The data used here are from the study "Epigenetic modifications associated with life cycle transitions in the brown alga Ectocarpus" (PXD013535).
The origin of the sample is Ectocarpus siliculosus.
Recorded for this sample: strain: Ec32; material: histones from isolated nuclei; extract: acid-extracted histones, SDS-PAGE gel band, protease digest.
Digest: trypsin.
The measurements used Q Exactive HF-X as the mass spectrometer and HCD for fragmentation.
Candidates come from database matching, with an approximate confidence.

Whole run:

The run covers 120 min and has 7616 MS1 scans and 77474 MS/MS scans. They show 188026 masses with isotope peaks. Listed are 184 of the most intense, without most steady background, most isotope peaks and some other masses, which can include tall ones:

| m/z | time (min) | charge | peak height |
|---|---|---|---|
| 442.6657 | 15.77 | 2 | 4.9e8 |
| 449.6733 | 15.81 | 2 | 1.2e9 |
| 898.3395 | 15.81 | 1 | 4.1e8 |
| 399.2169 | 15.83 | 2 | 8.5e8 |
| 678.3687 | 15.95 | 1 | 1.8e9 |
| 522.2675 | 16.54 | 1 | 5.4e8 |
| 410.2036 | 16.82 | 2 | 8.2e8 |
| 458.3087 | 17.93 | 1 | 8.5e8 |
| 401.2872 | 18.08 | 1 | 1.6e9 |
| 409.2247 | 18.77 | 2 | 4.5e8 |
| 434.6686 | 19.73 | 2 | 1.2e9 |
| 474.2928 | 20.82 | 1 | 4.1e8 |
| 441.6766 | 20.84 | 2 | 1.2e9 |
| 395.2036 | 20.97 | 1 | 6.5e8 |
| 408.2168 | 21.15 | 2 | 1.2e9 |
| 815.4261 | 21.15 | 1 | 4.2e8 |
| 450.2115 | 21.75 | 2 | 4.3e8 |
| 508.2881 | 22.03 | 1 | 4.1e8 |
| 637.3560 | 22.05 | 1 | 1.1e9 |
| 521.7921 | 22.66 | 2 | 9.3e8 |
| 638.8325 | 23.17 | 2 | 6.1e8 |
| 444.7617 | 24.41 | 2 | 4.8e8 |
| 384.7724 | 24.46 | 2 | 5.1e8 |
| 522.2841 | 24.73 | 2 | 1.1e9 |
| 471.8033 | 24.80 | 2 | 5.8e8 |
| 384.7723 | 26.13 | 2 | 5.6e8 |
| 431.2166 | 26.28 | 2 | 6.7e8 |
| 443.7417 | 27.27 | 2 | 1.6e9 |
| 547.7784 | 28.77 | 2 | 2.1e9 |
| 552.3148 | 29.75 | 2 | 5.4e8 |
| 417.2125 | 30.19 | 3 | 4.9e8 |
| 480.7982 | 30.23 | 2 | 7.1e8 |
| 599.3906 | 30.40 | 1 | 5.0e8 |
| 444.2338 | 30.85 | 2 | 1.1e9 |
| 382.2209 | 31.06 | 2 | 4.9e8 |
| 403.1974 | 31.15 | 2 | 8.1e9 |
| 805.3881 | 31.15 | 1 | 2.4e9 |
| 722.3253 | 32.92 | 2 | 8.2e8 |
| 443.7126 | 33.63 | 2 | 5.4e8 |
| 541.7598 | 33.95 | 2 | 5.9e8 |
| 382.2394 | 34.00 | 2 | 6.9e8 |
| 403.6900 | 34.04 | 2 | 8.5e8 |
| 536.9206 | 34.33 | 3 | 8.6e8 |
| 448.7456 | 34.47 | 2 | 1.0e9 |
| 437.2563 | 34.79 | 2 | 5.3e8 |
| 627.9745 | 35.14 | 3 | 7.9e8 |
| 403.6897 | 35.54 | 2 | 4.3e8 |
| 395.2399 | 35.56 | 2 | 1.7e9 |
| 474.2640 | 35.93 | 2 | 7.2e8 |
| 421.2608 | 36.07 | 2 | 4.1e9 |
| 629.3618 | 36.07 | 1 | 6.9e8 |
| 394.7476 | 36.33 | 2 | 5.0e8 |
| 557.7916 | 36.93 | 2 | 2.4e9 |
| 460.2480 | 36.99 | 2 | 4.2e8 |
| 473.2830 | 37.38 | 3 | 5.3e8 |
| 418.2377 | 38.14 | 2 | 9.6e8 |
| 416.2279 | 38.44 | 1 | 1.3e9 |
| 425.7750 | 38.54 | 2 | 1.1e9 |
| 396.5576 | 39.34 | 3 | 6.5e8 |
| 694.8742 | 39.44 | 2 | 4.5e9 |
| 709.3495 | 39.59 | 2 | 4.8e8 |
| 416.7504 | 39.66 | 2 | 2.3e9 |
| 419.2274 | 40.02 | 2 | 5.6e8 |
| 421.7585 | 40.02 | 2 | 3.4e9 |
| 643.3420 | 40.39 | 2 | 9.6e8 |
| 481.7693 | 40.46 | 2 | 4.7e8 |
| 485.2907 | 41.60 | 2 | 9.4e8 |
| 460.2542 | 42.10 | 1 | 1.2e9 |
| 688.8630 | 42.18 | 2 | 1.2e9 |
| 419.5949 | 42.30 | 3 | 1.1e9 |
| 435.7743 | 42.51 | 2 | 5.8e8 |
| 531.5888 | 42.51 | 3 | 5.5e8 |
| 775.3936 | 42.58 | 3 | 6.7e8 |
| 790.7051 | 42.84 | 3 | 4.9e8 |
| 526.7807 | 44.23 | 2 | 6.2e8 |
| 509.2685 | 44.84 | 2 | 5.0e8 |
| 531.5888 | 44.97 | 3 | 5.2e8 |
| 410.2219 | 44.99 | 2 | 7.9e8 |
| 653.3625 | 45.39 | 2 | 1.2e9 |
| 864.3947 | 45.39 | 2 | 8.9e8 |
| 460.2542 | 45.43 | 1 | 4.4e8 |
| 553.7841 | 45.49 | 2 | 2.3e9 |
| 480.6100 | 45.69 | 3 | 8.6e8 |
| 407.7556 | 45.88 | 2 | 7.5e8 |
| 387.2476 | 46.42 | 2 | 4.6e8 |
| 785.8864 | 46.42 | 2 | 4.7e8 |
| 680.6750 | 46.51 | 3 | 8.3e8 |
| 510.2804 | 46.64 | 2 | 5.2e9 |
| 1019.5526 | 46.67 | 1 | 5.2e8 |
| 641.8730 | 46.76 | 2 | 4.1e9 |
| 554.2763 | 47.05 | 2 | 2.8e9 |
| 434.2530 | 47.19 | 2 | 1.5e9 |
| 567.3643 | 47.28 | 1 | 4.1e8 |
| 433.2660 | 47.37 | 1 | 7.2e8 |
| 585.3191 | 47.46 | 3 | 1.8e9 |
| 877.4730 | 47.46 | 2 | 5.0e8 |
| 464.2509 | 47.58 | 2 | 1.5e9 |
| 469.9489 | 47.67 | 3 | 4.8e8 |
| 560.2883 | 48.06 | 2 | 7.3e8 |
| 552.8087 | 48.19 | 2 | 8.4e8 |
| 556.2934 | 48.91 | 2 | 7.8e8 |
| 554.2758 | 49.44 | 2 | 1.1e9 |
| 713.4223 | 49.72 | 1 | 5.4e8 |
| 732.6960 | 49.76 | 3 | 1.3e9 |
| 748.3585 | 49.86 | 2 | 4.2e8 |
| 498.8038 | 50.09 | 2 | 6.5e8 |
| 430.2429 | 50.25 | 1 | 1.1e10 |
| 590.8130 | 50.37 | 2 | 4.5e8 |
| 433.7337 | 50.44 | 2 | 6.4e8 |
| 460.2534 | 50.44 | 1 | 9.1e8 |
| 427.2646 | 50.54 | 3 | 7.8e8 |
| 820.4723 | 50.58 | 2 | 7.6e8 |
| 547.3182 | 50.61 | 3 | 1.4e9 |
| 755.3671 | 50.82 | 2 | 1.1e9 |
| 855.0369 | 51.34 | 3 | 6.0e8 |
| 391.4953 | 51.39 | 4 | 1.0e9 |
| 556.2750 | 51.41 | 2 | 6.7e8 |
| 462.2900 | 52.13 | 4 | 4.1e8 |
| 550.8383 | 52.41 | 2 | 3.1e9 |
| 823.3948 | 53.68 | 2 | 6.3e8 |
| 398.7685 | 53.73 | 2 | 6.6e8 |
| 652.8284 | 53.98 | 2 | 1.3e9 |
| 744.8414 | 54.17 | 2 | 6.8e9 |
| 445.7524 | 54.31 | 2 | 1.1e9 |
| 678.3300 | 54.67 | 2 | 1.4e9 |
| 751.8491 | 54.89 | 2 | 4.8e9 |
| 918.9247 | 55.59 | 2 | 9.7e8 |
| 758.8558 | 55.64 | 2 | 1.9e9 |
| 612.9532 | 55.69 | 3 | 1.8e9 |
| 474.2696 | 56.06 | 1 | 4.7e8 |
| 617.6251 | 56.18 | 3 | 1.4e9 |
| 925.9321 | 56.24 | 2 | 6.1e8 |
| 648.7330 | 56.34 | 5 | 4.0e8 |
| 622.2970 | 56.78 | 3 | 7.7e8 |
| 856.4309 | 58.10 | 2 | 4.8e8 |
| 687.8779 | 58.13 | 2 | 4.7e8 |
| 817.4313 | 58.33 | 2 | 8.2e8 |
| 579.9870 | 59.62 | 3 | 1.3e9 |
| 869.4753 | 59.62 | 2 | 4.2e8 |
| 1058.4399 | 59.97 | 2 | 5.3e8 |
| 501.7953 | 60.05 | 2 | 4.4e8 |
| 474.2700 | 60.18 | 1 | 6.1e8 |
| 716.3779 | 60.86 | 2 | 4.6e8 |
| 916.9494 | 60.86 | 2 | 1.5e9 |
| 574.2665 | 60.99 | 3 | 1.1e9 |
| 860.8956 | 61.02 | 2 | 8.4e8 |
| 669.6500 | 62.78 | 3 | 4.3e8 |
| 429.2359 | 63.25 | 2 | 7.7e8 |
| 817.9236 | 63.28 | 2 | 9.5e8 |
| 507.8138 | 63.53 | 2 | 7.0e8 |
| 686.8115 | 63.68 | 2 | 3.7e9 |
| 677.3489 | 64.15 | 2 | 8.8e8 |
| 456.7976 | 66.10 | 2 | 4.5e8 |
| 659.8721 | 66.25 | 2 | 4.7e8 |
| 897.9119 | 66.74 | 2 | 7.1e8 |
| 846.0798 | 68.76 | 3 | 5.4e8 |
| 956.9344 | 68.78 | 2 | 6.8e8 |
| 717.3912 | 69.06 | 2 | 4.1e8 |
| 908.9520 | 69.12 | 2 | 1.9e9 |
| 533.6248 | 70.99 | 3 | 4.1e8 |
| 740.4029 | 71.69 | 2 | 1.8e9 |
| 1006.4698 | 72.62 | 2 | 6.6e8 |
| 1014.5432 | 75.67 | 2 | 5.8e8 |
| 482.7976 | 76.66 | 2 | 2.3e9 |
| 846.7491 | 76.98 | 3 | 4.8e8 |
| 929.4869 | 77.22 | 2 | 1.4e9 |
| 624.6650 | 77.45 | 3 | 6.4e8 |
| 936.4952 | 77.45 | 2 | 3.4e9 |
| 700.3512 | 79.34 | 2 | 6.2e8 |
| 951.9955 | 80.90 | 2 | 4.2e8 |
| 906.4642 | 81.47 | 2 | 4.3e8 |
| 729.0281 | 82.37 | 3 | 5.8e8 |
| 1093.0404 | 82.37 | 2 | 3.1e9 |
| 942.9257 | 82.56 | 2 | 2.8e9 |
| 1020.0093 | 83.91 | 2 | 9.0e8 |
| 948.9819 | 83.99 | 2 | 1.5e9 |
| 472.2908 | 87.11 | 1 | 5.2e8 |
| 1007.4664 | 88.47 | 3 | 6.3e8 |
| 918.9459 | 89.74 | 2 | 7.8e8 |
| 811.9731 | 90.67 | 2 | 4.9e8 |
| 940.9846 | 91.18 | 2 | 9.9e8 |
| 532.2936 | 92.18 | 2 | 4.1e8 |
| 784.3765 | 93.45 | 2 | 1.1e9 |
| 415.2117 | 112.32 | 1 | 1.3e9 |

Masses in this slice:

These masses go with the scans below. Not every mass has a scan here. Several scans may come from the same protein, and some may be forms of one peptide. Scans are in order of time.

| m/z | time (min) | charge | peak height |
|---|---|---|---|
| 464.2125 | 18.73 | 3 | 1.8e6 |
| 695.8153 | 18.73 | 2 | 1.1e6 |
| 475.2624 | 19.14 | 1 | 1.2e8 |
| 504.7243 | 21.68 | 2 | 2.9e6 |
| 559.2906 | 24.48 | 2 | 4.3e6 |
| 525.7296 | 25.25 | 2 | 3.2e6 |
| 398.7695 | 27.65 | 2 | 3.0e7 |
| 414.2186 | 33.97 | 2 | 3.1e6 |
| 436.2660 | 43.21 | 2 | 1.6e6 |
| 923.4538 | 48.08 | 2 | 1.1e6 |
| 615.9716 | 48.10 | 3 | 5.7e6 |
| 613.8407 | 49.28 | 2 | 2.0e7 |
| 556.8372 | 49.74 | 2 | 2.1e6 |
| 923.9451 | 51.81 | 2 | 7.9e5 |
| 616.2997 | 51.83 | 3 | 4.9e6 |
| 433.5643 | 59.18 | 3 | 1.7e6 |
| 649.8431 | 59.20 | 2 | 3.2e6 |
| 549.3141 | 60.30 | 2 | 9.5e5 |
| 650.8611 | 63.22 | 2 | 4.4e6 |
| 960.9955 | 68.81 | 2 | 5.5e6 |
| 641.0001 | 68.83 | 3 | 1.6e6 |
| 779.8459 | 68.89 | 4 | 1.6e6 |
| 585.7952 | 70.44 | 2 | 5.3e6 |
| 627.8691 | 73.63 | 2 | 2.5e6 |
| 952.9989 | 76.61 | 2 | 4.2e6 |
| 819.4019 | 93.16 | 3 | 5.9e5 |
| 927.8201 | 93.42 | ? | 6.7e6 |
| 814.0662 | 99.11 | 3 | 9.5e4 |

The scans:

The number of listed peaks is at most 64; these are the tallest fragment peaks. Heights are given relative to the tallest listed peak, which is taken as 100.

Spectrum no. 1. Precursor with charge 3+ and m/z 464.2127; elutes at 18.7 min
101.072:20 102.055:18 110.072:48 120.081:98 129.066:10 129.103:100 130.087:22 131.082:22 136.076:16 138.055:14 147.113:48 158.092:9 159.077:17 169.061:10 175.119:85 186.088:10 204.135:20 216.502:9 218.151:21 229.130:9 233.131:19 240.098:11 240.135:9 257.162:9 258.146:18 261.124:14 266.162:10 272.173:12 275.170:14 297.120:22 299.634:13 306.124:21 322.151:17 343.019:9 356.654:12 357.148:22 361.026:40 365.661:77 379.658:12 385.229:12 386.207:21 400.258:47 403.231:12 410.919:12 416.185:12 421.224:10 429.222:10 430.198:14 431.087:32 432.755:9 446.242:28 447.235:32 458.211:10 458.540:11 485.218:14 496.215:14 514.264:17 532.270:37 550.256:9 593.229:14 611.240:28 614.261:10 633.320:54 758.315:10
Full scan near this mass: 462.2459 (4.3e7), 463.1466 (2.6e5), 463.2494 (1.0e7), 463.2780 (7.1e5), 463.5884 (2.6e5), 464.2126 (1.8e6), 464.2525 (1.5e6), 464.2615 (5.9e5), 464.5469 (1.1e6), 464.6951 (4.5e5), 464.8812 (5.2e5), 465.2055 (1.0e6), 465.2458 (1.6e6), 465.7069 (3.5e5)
Interpretation: HKDDDFTEQQK
Reliability: near certain, 99%
Protein: coproporphyrinogen oxidase (CPX1, D7FL60)
Marked peaks: imm. Q = 101.072, imm. E = 102.055, imm. H = 110.072, imm. F = 120.081, y1-18 = 129.103, y1-17 = 130.087, y1 = 147.113, b4-17(2+) = 240.098, y2-18 = 257.162, y2-17 = 258.146, b2 = 266.162, y2 = 275.170, b5-18(2+) = 297.120, b5(2+) = 306.124, b6(2+) = 379.658, y3-17 = 386.207, y3 = 403.231, precursor-18(3+) = 458.211, precursor-17(3+) = 458.540, b4 = 496.215, y4-18 = 514.264, y4 = 532.270, b5-18 = 593.229, b5 = 611.240, y5 = 633.320, b6 = 758.315

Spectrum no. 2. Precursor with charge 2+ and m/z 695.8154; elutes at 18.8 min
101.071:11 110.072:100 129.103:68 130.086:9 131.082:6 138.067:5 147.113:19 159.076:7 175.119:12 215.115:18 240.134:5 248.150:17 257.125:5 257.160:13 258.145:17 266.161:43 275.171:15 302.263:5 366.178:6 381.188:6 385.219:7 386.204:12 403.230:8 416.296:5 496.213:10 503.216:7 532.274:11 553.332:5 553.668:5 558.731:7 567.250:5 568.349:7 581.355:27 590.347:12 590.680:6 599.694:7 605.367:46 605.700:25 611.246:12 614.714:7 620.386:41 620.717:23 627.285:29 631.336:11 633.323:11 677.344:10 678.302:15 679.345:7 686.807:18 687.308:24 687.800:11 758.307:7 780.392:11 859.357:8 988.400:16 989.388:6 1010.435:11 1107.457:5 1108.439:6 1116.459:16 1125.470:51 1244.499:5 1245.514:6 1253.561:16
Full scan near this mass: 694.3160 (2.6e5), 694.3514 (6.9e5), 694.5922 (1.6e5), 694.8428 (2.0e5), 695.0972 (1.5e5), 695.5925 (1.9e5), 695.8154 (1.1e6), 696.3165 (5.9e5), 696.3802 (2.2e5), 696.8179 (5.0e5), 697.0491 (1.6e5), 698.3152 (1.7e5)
The same neutral mass as scan 1, in a different charge state and at about the same time. The peaks in common include that scan's b4, b5, b6, y1, y2, y3, y4 and y5.
Interpretation: HKDDDFTEQQK
Reliability: near certain, 99%
Protein: coproporphyrinogen oxidase (CPX1, D7FL60)
Marked peaks: imm. Q = 101.071, imm. H = 110.072, y1-18 = 129.103, y1-17 = 130.086, y1 = 147.113, b2-18 = 248.150, internal QQ = 257.125, y2-18 = 257.160, y2-17 = 258.145, b2 = 266.161, y2 = 275.171, b3 = 381.188, y3-18 = 385.219, y3-17 = 386.204, y3 = 403.230, b4 = 496.213, y4 = 532.274, b9(2+) = 558.731, b5 = 611.246, y10(2+) = 627.285, y5 = 633.323, precursor-18(2+) = 686.807, precursor-17(2+) = 687.308, b6 = 758.307, y6 = 780.392, b7 = 859.357, b8 = 988.400, y8 = 1010.435, y9-18 = 1107.457, y9-17 = 1108.439, b9 = 1116.459, y9 = 1125.470, y10 = 1253.561

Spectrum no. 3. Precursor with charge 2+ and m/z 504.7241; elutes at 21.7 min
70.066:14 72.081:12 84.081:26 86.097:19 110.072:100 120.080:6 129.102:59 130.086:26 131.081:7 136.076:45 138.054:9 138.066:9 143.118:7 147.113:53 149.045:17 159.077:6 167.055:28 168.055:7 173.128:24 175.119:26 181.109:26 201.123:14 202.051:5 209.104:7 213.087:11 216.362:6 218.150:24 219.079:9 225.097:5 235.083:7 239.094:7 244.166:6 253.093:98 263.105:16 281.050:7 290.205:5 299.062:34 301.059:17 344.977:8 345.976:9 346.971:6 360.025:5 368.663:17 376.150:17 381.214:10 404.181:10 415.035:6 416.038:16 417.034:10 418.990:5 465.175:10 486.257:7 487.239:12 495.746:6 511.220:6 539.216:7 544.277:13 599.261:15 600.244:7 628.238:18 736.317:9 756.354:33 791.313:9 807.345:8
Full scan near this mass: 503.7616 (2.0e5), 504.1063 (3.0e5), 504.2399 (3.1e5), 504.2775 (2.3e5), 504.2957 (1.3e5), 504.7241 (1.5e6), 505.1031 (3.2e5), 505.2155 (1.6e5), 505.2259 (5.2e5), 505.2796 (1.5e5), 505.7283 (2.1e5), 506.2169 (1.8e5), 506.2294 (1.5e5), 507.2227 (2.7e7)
Interpretation: HDPDYYAK
Reliability: near certain, 99%
Protein: coproporphyrinogen oxidase (CPX1, D7FL60)
Marked peaks: imm. P = 70.066, imm. K-17 = 84.081, imm. H = 110.072, y1-18 = 129.102, y1-17 = 130.086, imm. Y = 136.076, y1 = 147.113, y2-17 = 201.123, internal DP = 213.087, y2 = 218.150, a2 = 225.097, b2-18 = 235.083, b2 = 253.093, internal PDY = 376.150, y3 = 381.214, b4 = 465.175, internal PDYY = 539.216, y4 = 544.277, a5 = 600.244, b5 = 628.238, y6 = 756.354, b6 = 791.313

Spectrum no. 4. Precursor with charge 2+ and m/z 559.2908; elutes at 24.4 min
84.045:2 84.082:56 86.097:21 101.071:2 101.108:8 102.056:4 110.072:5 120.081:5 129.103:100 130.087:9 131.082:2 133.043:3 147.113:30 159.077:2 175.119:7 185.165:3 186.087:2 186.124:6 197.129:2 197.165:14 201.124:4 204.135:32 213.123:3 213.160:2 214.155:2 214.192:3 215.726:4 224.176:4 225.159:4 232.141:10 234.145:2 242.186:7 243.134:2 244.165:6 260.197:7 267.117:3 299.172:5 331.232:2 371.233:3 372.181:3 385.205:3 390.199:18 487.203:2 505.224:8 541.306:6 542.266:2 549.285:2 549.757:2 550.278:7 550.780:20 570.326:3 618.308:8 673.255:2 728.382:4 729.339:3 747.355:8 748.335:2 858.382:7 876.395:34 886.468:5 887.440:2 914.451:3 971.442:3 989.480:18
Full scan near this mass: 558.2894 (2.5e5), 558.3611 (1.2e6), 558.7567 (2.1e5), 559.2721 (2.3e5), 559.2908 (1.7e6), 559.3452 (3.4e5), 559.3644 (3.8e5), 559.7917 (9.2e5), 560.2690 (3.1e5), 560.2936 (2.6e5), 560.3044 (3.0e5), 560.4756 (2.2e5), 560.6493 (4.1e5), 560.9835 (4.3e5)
Interpretation: KIEELDGEGK
Reliability: near certain, 99%
Protein: coproporphyrinogen oxidase (CPX1, D7FL60)
Marked peaks: imm. E-18 = 84.045, imm. K-17 = 84.082, imm. L/I = 86.097, a1 = 101.108, imm. E = 102.056, y1-18 = 129.103, y1-17 = 130.087, y1 = 147.113, y2-18 = 186.124, y2 = 204.135, a2 = 214.192, b2-18 = 224.176, b2-17 = 225.159, b2 = 242.186, internal IE = 243.134, b3 = 371.233, y4 = 390.199, internal EELD = 487.203, y5 = 505.224, precursor-17(2+) = 550.780, y6 = 618.308, b6 = 728.382, y7-18 = 729.339, y7 = 747.355, y8-18 = 858.382, y8 = 876.395, b8 = 914.451, y9 = 989.480

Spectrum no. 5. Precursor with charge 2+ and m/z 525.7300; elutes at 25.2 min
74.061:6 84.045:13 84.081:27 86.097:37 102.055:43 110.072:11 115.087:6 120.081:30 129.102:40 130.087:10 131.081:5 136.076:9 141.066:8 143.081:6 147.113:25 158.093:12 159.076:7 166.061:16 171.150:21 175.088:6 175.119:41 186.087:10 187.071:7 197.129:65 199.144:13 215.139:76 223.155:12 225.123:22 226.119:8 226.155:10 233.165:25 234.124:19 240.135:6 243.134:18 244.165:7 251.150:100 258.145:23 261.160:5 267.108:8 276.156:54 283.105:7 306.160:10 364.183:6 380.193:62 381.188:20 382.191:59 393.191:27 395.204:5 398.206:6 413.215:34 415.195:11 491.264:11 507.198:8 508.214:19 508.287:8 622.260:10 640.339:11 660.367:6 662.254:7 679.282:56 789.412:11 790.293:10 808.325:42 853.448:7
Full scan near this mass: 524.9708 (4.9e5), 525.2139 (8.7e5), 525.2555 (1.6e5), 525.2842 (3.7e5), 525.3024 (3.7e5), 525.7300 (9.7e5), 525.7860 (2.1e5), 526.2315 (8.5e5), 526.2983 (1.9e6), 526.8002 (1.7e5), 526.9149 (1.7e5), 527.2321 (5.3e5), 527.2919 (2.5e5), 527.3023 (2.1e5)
Interpretation: ELEGNDSMR
Reliability: near certain, 99%
Protein: coproporphyrinogen oxidase (CPX1, D7FL60)
Marked peaks: imm. E-18 = 84.045, imm. L/I = 86.097, a1 = 102.055, y1-17 = 158.093, y1 = 175.119, a2 = 215.139, b2-18 = 225.123, b2 = 243.134, y2 = 306.160, y3 = 393.191, y4 = 508.214, y5 = 622.260, y6-17 = 662.254, y6 = 679.282, y7 = 808.325

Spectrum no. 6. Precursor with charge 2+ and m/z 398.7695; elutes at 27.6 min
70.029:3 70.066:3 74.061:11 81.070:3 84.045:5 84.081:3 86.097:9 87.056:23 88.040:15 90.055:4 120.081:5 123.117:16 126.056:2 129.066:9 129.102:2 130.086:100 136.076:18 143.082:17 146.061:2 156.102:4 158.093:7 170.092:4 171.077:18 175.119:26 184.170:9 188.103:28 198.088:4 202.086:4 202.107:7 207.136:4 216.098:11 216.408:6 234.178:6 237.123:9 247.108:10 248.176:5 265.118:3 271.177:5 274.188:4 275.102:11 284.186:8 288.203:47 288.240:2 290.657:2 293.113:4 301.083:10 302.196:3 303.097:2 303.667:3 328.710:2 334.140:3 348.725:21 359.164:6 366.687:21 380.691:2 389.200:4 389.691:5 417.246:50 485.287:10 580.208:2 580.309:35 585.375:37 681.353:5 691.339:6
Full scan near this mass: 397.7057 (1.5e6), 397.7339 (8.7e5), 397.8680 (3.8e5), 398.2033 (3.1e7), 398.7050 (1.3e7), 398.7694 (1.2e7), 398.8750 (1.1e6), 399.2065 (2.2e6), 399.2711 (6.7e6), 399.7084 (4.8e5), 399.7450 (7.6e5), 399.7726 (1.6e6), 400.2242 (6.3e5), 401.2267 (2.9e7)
Interpretation: no reliable match

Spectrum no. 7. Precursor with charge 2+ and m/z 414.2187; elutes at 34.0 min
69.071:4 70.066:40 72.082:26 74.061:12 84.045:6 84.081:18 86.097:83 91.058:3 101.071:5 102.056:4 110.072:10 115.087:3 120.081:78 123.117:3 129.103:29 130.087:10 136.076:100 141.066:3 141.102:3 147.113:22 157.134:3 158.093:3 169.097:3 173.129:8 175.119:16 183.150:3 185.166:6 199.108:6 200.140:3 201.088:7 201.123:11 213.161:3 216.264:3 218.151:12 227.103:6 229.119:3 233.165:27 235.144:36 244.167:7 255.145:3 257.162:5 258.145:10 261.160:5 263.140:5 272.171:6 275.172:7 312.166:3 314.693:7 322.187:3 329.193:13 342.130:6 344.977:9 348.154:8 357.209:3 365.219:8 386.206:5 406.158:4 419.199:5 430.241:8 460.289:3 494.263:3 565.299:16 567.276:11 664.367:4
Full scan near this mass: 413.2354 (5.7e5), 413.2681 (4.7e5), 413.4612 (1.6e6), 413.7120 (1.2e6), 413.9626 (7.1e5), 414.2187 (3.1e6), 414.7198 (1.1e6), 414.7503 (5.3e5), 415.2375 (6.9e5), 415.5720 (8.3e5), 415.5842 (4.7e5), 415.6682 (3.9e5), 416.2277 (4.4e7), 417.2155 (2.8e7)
Interpretation: YVAEFAK
Reliability: near certain, 99%
Protein: 50S ribosomal protein L10 (PSRP, D8LTB2)
Marked peaks: imm. V = 72.082, imm. E-18 = 84.045, imm. K-17 = 84.081, imm. E = 102.056, imm. F = 120.081, y1-18 = 129.103, y1-17 = 130.087, imm. Y = 136.076, y1 = 147.113, y2-18 = 200.140, internal AE = 201.088, y2-17 = 201.123, y2 = 218.151, a2 = 235.144, b2 = 263.140, internal AEF = 348.154, y3 = 365.219, y4 = 494.263, y5 = 565.299, y6 = 664.367

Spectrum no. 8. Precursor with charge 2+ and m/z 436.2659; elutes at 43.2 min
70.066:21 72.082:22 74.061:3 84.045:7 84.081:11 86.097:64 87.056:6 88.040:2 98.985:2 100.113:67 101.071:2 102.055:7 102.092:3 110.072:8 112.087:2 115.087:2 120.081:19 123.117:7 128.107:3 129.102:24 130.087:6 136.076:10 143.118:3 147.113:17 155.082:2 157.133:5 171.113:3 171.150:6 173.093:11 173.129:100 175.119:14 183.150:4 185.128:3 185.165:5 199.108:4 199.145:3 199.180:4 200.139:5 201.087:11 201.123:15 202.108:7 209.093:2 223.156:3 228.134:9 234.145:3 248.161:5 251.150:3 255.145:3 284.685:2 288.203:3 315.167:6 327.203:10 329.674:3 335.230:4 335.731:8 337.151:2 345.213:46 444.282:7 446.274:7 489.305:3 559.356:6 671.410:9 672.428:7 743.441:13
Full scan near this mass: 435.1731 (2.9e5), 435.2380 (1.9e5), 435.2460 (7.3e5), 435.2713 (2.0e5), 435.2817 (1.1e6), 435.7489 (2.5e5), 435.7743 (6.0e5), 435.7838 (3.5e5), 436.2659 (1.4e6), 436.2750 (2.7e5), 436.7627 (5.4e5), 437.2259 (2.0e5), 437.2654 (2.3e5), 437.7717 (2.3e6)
Interpretation: SINLVPTK
Reliability: near certain, 98%
Protein: 50S ribosomal protein L10 (PSRP, D8LTB2)
Marked peaks: imm. P = 70.066, imm. V = 72.082, imm. T = 74.061, imm. K-17 = 84.081, imm. L/I = 86.097, imm. N = 87.056, y1-18 = 129.102, y1-17 = 130.087, y1 = 147.113, internal PT-28 = 171.113, a2 = 173.129, internal PT = 199.108, internal IN-28 = 200.139, b2 = 201.123, internal IN = 228.134, y2 = 248.161, b3 = 315.167, y3-18 = 327.203, y3 = 345.213, y4 = 444.282, y6 = 671.410

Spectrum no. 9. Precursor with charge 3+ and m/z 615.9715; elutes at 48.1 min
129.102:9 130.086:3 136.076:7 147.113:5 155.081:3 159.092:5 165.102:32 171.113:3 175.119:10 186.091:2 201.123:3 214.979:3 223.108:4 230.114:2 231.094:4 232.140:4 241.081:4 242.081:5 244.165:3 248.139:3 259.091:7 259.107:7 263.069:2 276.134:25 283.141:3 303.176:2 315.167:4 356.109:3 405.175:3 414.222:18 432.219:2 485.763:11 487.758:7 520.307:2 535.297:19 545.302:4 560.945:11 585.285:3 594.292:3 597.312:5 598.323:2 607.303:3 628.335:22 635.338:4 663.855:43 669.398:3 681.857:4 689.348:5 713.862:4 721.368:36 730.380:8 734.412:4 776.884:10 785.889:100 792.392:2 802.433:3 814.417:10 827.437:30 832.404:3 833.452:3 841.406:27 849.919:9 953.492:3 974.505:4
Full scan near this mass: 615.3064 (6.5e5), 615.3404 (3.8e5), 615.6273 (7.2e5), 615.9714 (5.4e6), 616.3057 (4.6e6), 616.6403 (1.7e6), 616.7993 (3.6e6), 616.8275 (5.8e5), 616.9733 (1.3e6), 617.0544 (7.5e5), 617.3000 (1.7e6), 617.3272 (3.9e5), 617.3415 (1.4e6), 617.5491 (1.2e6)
Interpretation: FQEDAWVRPNGGGGISR
Reliability: near certain, 99%
Protein: coproporphyrinogen oxidase (CPX1, D7FL60)
Marked peaks: imm. W = 159.092, internal GI = 171.113, y1 = 175.119, internal IS = 201.123, a2 = 248.139, b2-17 = 259.107, b2 = 276.134, internal GGIS = 315.167, b3 = 405.175, y10(2+) = 485.763, y11(2+) = 535.297, y12(2+) = 628.335, y13(2+) = 663.855, y14(2+) = 721.368, y15-18(2+) = 776.884, y15(2+) = 785.889, y9 = 814.417, y16-17(2+) = 841.406, y16(2+) = 849.919, y10-17 = 953.492
Probably co-isolated: EEFPGQLEGAR, charge 2, m/z 616.80; its peaks: b2 = 259.091, y3 = 303.176, y4 = 432.219, y5 = 545.302, y7 = 730.380, y8 = 827.437, y9 = 974.505

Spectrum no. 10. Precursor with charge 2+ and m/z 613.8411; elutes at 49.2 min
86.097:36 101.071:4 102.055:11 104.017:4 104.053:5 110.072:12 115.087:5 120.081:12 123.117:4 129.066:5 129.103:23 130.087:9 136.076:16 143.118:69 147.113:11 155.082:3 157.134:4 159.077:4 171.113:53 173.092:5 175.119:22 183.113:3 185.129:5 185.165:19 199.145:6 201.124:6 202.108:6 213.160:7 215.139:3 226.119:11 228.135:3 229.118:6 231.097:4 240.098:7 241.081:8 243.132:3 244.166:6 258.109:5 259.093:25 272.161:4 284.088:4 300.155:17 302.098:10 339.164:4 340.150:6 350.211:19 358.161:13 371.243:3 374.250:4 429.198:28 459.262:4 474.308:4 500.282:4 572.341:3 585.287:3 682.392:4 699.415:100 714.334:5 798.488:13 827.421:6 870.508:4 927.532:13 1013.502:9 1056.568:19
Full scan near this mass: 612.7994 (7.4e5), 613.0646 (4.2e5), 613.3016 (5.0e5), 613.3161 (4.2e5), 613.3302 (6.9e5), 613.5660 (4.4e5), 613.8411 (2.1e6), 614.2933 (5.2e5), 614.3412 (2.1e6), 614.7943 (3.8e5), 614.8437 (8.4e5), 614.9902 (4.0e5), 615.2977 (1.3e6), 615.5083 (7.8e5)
Interpretation: AVEEVPQSLVR
Reliability: near certain, 99%
Protein: coproporphyrinogen oxidase (CPX1, D7FL60)
Marked peaks: imm. L/I = 86.097, imm. Q = 101.071, imm. E = 102.055, a2 = 143.118, b2 = 171.113, y1 = 175.119, internal SL-18 = 183.113, internal LV-28 = 185.165, internal SL = 201.124, internal LV = 213.160, internal PQ = 226.119, internal VE = 229.118, internal EE-28 = 231.097, internal EE-18 = 241.081, internal EE = 259.093, a3 = 272.161, b3 = 300.155, internal VEE-18 = 340.150, y6(2+) = 350.211, internal VEE = 358.161, b4 = 429.198, y4 = 474.308, y6-17 = 682.392, y6 = 699.415, y7 = 798.488, y8 = 927.532, y9 = 1056.568

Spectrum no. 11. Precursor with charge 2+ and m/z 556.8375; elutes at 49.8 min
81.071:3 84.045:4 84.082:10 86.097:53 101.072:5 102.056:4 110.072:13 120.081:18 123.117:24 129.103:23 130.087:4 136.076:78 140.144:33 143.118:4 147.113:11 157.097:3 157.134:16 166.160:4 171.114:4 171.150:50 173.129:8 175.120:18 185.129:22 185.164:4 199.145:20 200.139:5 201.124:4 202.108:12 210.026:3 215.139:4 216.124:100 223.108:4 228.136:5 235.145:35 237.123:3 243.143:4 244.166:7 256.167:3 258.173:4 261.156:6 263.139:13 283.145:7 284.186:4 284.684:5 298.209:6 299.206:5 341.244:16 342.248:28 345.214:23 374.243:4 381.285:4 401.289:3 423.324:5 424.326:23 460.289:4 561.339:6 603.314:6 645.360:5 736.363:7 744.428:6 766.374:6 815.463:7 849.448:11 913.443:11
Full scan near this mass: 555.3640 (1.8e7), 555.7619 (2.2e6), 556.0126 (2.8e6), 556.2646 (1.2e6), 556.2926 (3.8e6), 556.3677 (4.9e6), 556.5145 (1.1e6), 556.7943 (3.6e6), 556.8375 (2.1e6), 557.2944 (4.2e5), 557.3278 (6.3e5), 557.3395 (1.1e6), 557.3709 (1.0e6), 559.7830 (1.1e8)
Interpretation: LAIAVNSVPTK
Reliability: near certain, 99%
Protein: 50S ribosomal protein L10 (PSRP, D8LTB2)
Marked peaks: imm. K-17 = 84.082, imm. L/I = 86.097, y1-18 = 129.103, y1-17 = 130.087, y1 = 147.113, a2 = 157.134, b2 = 185.129, y3 = 345.214, y6 = 645.360, y7 = 744.428, y8 = 815.463

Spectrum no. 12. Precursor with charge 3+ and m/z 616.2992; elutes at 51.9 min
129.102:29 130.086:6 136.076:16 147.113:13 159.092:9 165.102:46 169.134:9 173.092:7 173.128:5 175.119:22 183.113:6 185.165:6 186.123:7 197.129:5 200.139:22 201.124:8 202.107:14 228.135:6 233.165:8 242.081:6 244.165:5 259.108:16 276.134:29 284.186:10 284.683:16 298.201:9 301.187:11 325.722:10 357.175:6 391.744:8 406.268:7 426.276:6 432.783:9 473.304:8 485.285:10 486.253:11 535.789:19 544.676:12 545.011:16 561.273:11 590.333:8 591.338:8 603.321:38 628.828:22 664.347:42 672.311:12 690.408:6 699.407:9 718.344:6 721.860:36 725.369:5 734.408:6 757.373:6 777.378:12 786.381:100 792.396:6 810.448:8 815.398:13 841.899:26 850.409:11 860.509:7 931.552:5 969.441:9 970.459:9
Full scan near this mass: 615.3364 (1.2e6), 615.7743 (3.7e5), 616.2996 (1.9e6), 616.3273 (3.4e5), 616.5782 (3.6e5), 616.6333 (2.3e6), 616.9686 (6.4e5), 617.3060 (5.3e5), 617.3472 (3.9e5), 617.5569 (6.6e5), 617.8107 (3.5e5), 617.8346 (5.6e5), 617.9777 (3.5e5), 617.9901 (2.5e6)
Against scan 9, the neutral mass is about 0.98 Da heavier. The peaks in common include that scan's b2 and y1. Moved by the same mass, divided by the ion's charge: that scan's y9 to 815.398, y10(2+) to 486.253, y11(2+) to 535.789, y12(2+) to 628.828, y13(2+) to 664.347.
Interpretation: FQEDAWVRPN[Deamidated]GGGGISR
Reliability: near certain, 99%
Protein: coproporphyrinogen oxidase (CPX1, D7FL60)
Marked peaks: imm. W = 159.092, internal IS-28 = 173.128, y1 = 175.119, internal IS-18 = 183.113, internal IS = 201.124, internal GGI = 228.135, b2-17 = 259.108, b2 = 276.134, y10(2+) = 486.253, y11(2+) = 535.789, y7 = 603.321, y12(2+) = 628.828, y13(2+) = 664.347, y8 = 718.344, y14(2+) = 721.860, y15-18(2+) = 777.378, y15(2+) = 786.381, y9 = 815.398, y16-17(2+) = 841.899, y16(2+) = 850.409

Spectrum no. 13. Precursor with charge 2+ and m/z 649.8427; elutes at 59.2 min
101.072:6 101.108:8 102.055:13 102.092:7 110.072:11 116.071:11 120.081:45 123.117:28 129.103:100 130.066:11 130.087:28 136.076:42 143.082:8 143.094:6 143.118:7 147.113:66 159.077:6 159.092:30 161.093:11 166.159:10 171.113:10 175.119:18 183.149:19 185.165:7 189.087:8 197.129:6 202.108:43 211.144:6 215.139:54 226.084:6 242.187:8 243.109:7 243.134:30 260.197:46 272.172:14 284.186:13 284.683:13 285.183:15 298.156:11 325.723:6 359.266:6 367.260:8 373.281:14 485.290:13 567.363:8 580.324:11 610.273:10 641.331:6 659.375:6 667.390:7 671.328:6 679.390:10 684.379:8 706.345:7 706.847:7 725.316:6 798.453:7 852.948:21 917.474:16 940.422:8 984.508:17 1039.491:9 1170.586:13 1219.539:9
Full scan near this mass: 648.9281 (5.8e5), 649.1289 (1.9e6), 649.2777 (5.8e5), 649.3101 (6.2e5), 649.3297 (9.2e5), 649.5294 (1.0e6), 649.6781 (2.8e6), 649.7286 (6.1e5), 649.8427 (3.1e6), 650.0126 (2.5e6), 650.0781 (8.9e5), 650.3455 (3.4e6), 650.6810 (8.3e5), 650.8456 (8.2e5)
Interpretation: KWADEYFVIK
Reliability: near certain, 99%
Protein: coproporphyrinogen oxidase (CPX1, D7FL60)
Marked peaks: a1 = 101.108, imm. E = 102.055, imm. F = 120.081, y1-18 = 129.103, y1-17 = 130.087, imm. Y = 136.076, y1 = 147.113, imm. W = 159.092, y2-18 = 242.187, y2 = 260.197, b2-17 = 298.156, y3 = 359.266, precursor-17(2+) = 641.331, b7 = 940.422, y8 = 984.508, b8 = 1039.491, y9 = 1170.586

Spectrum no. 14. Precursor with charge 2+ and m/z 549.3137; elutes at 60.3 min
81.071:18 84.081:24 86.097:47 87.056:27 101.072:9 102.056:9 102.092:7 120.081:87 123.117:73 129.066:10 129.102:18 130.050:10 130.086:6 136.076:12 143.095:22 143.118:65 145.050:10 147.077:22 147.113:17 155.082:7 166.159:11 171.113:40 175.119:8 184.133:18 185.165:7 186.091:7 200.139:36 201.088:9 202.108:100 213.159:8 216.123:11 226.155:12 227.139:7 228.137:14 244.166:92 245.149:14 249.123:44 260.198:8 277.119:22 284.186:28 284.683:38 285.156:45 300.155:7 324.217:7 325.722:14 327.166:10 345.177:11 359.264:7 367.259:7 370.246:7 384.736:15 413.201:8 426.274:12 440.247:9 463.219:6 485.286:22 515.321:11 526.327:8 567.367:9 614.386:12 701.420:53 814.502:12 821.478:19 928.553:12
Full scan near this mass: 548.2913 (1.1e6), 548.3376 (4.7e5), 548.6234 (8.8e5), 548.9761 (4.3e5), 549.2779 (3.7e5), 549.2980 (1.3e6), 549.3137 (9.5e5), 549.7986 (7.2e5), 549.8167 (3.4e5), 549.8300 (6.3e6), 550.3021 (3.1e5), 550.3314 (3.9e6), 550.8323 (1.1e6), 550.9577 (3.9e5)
Interpretation: none found
Part of the spectrum fits: GLNISVTGIPK, charge 2, m/z 549.83; its peaks: y1 = 147.113, b2 = 171.113, y2 = 244.166, b3 = 285.156, y5 = 515.321, y6 = 614.386, y7 = 701.420, y8 = 814.502

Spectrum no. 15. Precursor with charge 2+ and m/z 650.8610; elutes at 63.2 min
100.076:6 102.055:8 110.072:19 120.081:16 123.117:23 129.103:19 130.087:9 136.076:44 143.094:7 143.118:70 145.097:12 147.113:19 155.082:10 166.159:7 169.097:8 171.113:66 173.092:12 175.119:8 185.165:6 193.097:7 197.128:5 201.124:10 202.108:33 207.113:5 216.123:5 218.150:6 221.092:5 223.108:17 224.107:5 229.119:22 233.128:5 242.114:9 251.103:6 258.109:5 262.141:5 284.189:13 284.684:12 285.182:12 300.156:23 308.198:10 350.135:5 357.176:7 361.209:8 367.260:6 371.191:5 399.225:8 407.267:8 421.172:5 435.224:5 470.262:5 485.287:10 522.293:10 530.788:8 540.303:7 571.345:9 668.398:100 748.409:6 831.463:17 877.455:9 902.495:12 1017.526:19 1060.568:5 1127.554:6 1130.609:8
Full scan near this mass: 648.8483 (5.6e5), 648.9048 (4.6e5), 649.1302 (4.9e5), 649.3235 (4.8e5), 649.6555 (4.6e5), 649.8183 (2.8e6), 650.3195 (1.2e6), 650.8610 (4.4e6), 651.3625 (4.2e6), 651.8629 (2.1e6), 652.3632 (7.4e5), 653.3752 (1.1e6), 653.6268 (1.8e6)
Interpretation: AVLDAYPPIVDK
Reliability: near certain, 99%
Protein: coproporphyrinogen oxidase (CPX1, D7FL60)
Marked peaks: y1-18 = 129.103, y1-17 = 130.087, imm. Y = 136.076, a2 = 143.118, y1 = 147.113, b2 = 171.113, internal LD-28 = 201.124, internal LD = 229.119, y2 = 262.141, internal LDA = 300.156, internal PPI = 308.198, internal DAY = 350.135, y3 = 361.209, b4 = 399.225, internal PPIV = 407.267, b5 = 470.262, internal PPIVD = 522.293, y5 = 571.345, y6 = 668.398, y7 = 831.463, y8 = 902.495, y9 = 1017.526, y10 = 1130.609

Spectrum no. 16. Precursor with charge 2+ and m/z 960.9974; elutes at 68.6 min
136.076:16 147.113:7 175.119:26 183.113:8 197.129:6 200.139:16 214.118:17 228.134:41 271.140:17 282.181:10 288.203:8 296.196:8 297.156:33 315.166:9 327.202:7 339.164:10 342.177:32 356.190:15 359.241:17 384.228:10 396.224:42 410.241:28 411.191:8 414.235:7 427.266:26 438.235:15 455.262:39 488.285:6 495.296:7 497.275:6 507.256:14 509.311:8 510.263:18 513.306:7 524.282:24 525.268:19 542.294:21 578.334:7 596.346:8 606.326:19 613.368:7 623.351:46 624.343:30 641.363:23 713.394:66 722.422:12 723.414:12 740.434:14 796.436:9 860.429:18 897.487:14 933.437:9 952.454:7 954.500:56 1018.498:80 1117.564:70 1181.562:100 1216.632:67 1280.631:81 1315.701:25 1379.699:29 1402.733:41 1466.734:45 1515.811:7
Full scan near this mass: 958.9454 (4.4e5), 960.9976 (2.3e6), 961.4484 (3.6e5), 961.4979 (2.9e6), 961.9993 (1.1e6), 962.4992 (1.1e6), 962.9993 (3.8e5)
Interpretation: AGVNLSVVYGTM[Oxidation]PQEALR
Reliability: near certain, 99%
Protein: coproporphyrinogen oxidase (CPX1, D7FL60)
Marked peaks: imm. Y = 136.076, y1 = 175.119, a3 = 200.139, internal VN = 214.118, b3 = 228.134, internal GVN = 271.140, y2 = 288.203, internal NLS-18 = 297.156, internal NLS = 315.166, internal VNL = 327.202, b4 = 342.177, y3 = 359.241, internal VNLS = 414.235, a5 = 427.266, b5-17 = 438.235, b5 = 455.262, y4 = 488.285, b6-18 = 524.282, b6-17 = 525.268, b6 = 542.294, a7 = 613.368, b7-18 = 623.351, b7 = 641.363, y6 = 713.394, b8-18 = 722.422, b8 = 740.434, y7-64 = 796.436, y7 = 860.429, y9-64 = 954.500, y9 = 1018.498, y10-64 = 1117.564, y10 = 1181.562, y11-64 = 1216.632, y11 = 1280.631, y12-64 = 1315.701, y12 = 1379.699, y13-64 = 1402.733, y13 = 1466.734, y14-64 = 1515.811

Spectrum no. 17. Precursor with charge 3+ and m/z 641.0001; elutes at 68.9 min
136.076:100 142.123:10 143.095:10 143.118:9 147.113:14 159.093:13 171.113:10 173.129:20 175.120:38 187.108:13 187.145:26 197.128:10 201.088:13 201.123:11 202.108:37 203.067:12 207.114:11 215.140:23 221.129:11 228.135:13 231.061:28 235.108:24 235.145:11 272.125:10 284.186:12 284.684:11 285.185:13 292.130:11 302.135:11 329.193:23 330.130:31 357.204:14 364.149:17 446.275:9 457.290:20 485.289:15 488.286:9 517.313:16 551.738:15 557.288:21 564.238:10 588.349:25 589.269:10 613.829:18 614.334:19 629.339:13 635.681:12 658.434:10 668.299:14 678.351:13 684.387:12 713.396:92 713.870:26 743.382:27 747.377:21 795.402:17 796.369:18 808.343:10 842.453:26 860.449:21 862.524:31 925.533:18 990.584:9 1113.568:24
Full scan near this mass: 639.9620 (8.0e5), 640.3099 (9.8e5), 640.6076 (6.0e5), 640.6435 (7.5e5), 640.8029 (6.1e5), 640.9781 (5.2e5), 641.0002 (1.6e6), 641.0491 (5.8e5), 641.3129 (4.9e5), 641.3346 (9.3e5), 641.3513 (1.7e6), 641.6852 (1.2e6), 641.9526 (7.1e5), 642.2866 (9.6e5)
Same neutral mass as scan 16, in a different charge state and at about the same time. The peaks in common include scan 16's b3, y1, y4 and y6.
Interpretation: AGVNLSVVYGTM[Oxidation]PQEALR
Reliability: toss-up, 60%
Protein: coproporphyrinogen oxidase (CPX1, D7FL60), if the peptide is right
Marked peaks: imm. Y = 136.076, y1 = 175.120, b3 = 228.135, y6(2+) = 357.204, y4 = 488.286, y6 = 713.396
Probably co-isolated: DDVYAEIGDVVNGDKPGR, charge 3, m/z 640.31; its peaks: b2 = 231.061, y3 = 329.193, b3 = 330.130, y4 = 457.290, y6 = 629.339, y7 = 743.382, y8 = 842.453, y11 = 1113.568

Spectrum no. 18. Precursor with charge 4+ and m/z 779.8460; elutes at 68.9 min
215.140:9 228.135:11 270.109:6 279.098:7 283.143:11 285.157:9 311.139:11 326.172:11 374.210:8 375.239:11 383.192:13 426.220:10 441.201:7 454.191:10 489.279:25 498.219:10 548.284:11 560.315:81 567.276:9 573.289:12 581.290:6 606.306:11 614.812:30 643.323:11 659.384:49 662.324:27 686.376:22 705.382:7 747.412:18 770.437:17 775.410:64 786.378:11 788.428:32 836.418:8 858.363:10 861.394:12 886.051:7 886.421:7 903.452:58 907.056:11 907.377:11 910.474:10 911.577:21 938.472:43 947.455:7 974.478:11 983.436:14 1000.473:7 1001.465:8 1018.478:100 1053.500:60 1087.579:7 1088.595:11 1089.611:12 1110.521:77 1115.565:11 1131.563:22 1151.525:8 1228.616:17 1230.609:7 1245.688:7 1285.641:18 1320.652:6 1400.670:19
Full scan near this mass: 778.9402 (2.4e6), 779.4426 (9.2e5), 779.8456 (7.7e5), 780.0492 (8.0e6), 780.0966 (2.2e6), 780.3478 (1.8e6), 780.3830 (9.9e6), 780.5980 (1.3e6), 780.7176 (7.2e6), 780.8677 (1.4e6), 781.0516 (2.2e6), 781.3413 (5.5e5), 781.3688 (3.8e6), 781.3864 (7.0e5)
Interpretation: none found

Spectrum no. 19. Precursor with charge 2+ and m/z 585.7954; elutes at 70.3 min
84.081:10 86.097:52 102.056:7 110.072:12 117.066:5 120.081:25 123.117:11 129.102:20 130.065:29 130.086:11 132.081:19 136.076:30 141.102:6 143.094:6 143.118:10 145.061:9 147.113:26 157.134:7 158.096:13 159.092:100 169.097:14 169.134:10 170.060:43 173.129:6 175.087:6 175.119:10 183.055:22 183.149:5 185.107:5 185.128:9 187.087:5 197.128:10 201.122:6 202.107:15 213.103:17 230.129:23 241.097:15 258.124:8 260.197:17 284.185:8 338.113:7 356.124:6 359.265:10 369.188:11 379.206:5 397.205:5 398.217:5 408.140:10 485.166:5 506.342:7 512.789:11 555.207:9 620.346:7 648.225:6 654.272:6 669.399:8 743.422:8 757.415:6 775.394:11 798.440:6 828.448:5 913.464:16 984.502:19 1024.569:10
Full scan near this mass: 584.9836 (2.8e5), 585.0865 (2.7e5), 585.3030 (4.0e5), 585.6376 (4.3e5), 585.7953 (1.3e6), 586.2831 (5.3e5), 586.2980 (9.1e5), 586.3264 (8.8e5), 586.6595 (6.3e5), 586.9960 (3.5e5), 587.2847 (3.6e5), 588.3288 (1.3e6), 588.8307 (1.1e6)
Against scan 13, this peptide measures about 128.09 Da lighter. The peaks in common include that scan's y1, y2, y3 and y8.
Interpretation: WADEYFVIK
Reliability: near certain, 99%
Protein: coproporphyrinogen oxidase (CPX1, D7FL60)
Marked peaks: imm. K-17 = 84.081, imm. L/I = 86.097, imm. E = 102.056, imm. F = 120.081, y1-18 = 129.102, y1-17 = 130.086, imm. Y = 136.076, y1 = 147.113, imm. W = 159.092, a2 = 230.129, b2 = 258.124, y2 = 260.197, y3 = 359.265, internal DEY = 408.140, internal DEYF = 555.207, y5 = 669.399, y6 = 798.440, y7 = 913.464, y8 = 984.502

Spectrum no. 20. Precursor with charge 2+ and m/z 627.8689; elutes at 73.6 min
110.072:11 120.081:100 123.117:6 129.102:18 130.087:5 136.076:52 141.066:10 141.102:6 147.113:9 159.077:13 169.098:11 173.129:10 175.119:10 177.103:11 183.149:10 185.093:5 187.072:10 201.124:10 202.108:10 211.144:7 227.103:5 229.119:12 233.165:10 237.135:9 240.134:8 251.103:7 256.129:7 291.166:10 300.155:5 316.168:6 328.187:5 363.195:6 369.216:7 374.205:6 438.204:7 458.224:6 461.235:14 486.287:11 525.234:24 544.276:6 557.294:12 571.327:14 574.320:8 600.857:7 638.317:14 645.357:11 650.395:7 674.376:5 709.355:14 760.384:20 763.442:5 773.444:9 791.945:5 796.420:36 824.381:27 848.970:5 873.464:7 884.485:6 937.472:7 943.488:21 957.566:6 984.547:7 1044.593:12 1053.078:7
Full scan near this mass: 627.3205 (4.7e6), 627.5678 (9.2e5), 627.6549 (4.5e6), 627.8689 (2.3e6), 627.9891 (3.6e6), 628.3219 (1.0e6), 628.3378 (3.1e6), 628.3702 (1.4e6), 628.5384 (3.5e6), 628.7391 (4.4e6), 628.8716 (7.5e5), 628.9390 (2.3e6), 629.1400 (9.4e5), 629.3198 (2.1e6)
Interpretation: LPSAIVDAVLEK
Reliability: very likely, 90%
Protein: Haloacid dehalogenase-like hydrolase (Esi_0030_0056, D8LKG7)
Marked peaks: y1-18 = 129.102, y1-17 = 130.087, y1 = 147.113, a2 = 183.149, b2 = 211.144, b4 = 369.216, y11(2+) = 571.327, y6 = 674.376, y7 = 773.444, y9 = 957.566, y10 = 1044.593
Probably co-isolated: KDDVVAPAFLDALSM[Oxidation]GSK, charge 3, m/z 627.32; its peaks: y3 = 291.166, y4 = 438.204, b4 = 458.224, y5 = 525.234, b5 = 557.294, y6 = 638.317, y7 = 709.355, b8 = 796.420, y8 = 824.381, y9 = 937.472, b9 = 943.488

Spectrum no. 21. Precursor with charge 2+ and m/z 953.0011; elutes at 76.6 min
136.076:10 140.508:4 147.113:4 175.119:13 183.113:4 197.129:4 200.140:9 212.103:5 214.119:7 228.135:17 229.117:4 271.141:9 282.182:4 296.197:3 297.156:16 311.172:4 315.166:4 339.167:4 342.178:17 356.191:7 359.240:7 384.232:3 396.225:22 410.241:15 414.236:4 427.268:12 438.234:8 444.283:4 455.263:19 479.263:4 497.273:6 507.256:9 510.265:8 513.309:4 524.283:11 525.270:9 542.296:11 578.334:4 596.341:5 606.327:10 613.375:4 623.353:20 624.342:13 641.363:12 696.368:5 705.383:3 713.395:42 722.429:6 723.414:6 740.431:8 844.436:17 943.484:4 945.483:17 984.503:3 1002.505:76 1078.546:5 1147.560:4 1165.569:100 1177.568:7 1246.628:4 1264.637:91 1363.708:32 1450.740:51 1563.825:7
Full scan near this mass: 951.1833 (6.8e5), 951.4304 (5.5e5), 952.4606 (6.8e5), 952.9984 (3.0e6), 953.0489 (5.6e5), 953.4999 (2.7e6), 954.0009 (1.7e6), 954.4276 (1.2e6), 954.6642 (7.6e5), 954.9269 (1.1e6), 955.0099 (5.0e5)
Compared with scan 16, this peptide measures about 15.99 Da lighter. Shared peaks include that scan's b4, b5, b6, b7, b8, y1, y3 and y6. Shifted by that mass: that scan's y7 to 844.436, y9 to 1002.505, y10 to 1165.569, y11 to 1264.637, y12 to 1363.708.
Interpretation: AGVNLSVVYGTMPQEALR
Reliability: near certain, 99%
Protein: coproporphyrinogen oxidase (CPX1, D7FL60)
Marked peaks: imm. Y = 136.076, y1 = 175.119, a3 = 200.140, internal VN = 214.119, b3 = 228.135, internal GVN = 271.141, internal NLS-18 = 297.156, internal NLS = 315.166, b4 = 342.178, y3 = 359.240, internal VNLS = 414.236, a5 = 427.268, b5-17 = 438.234, b5 = 455.263, b6-18 = 524.283, b6-17 = 525.270, b6 = 542.296, b7-18 = 623.353, b7-17 = 624.342, b7 = 641.363, y6-17 = 696.368, y6 = 713.395, b8 = 740.431, y7 = 844.436, b10-17 = 943.484, y8 = 945.483, y9-18 = 984.503, y9 = 1002.505, y10-18 = 1147.560, y10 = 1165.569, y11-18 = 1246.628, y11 = 1264.637, y12 = 1363.708, y13 = 1450.740, y14 = 1563.825

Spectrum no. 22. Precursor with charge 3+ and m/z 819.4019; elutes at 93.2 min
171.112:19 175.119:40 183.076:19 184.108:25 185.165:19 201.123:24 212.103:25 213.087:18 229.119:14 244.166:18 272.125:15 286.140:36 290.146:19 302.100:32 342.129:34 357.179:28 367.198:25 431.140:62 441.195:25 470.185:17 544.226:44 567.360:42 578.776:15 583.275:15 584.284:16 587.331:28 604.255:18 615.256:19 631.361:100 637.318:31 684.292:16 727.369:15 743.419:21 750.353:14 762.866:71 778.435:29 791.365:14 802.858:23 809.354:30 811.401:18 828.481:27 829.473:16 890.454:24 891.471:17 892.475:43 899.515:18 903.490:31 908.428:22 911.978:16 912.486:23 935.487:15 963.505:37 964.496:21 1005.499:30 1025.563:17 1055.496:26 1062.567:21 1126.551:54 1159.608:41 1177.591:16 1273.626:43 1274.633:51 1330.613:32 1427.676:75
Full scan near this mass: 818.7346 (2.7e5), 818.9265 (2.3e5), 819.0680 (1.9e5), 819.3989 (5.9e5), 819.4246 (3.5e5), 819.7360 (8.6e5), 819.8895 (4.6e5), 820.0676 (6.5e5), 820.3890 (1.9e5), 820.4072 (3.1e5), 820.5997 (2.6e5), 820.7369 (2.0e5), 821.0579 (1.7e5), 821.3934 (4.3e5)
Interpretation: GLDAVDGVYPDEVYANFPVM[Oxidation]LR
Reliability: very likely, 90%
Protein: Major facilitator superfamily (MFS) profile domain-containing protein (Esi_0394_0008, D7G057)
Marked peaks: b2 = 171.112, y1 = 175.119, internal VDG = 272.125, b3 = 286.140, internal PDE = 342.129, b4 = 357.179, internal PDEV = 441.195, y5-64 = 567.360, y5 = 631.361, b8 = 727.369, y6 = 778.435, y7 = 892.475, y8-64 = 899.515, y8 = 963.505, y9-64 = 1062.567, y9 = 1126.551, b13 = 1330.613

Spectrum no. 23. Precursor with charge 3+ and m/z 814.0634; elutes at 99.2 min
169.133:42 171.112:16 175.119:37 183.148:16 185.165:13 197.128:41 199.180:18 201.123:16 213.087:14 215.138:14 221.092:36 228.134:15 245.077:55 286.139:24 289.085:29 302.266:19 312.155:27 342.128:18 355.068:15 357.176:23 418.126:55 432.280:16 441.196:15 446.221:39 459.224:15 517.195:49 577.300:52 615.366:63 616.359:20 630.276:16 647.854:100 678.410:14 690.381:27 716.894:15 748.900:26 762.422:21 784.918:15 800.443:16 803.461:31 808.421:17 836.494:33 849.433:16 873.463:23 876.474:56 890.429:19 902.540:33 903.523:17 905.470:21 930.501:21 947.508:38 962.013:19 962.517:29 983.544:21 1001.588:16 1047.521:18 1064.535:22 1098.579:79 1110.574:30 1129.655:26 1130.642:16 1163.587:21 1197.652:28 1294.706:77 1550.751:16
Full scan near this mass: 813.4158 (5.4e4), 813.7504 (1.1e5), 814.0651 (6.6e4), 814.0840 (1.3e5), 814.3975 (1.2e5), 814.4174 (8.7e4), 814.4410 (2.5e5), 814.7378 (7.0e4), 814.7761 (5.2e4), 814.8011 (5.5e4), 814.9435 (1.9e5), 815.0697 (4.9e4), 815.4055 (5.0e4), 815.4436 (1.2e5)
Relative to scan 22, the neutral mass is about 16.02 Da lighter. Shared peaks include that scan's b2, b3, b4 and y1. Moved by the same mass: scan 22's y6 to 762.422, y7 to 876.474, y8 to 947.508.
Interpretation: GLDAVDGVYPDEVYANFPVMLR
Reliability: very likely, 90%
Protein: Major facilitator superfamily (MFS) profile domain-containing protein (Esi_0394_0008, D7G057)
Marked peaks: b2 = 171.112, y1 = 175.119, b3 = 286.139, internal PDE = 342.128, b4 = 357.176, internal PDEV = 441.196, y5 = 615.366, y6 = 762.422, y7 = 876.474, b9 = 890.429, y8-17 = 930.501, y8 = 947.508, y9 = 1110.574, y13 = 1550.751
Probably co-isolated: YGLPVDFSAFVLATK, charge 2, m/z 814.44; its peaks: b2 = 221.092, y4 = 432.280, y10 = 1098.579, y11 = 1197.652, y12 = 1294.706

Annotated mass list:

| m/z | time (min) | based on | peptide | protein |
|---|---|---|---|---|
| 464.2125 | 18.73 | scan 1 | HKDDDFTEQQK | CPX1 |
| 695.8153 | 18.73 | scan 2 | HKDDDFTEQQK | CPX1 |
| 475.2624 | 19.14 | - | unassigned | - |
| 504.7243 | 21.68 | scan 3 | HDPDYYAK | CPX1 |
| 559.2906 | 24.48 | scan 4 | KIEELDGEGK | CPX1 |
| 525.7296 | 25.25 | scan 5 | ELEGNDSMR | CPX1 |
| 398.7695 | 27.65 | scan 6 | unassigned | - |
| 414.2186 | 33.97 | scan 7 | YVAEFAK | PSRP |
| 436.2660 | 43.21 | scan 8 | SINLVPTK | PSRP |
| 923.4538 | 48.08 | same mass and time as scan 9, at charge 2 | FQEDAWVRPNGGGGISR | CPX1 |
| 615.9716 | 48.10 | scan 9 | FQEDAWVRPNGGGGISR | CPX1 |
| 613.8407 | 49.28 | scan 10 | AVEEVPQSLVR | CPX1 |
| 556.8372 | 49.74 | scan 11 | LAIAVNSVPTK | PSRP |
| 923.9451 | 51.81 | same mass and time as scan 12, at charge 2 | FQEDAWVRPN[Deamidated]GGGGISR | CPX1 |
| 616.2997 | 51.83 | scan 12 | FQEDAWVRPN[Deamidated]GGGGISR | CPX1 |
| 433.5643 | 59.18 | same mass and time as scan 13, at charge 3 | KWADEYFVIK | CPX1 |
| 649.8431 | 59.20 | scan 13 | KWADEYFVIK | CPX1 |
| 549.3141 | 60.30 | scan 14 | unassigned | - |
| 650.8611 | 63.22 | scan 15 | AVLDAYPPIVDK | CPX1 |
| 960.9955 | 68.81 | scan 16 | AGVNLSVVYGTM[Oxidation]PQEALR | CPX1 |
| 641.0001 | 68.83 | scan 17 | AGVNLSVVYGTM[Oxidation]PQEALR (uncertain) | CPX1, if the peptide is right |
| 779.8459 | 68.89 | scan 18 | unassigned | - |
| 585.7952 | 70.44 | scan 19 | WADEYFVIK | CPX1 |
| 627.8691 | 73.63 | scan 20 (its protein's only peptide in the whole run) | LPSAIVDAVLEK | Haloacid dehalogenase-like hydrolase (D8LKG7) (rests on one peptide) |
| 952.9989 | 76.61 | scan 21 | AGVNLSVVYGTMPQEALR | CPX1 |
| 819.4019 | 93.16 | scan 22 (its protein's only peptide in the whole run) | GLDAVDGVYPDEVYANFPVM[Oxidation]LR | Major facilitator superfamily (MFS) profile domain-containing protein (D7G057) (rests on one peptide) |
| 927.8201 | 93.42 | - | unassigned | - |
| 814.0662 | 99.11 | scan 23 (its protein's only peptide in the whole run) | GLDAVDGVYPDEVYANFPVMLR | Major facilitator superfamily (MFS) profile domain-containing protein (D7G057) (rests on one peptide) |

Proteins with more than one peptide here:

- Scans 1, 2, 3, 4, 5, 9, 10, 12, 13, 15, 16, 19 and 21: 10 peptides of coproporphyrinogen oxidase (CPX1, D7FL60). These scans cover residues 62-81, 98-124, 135-152, 238-245, 248-257 and 291-313 of its 352 residues. Scan 17 may belong here too.
- Scans 7, 8 and 11: 3 peptides of 50S ribosomal protein L10 (PSRP, D8LTB2). These scans cover residues 148-154, 199-209 and 213-220 of its 245 residues.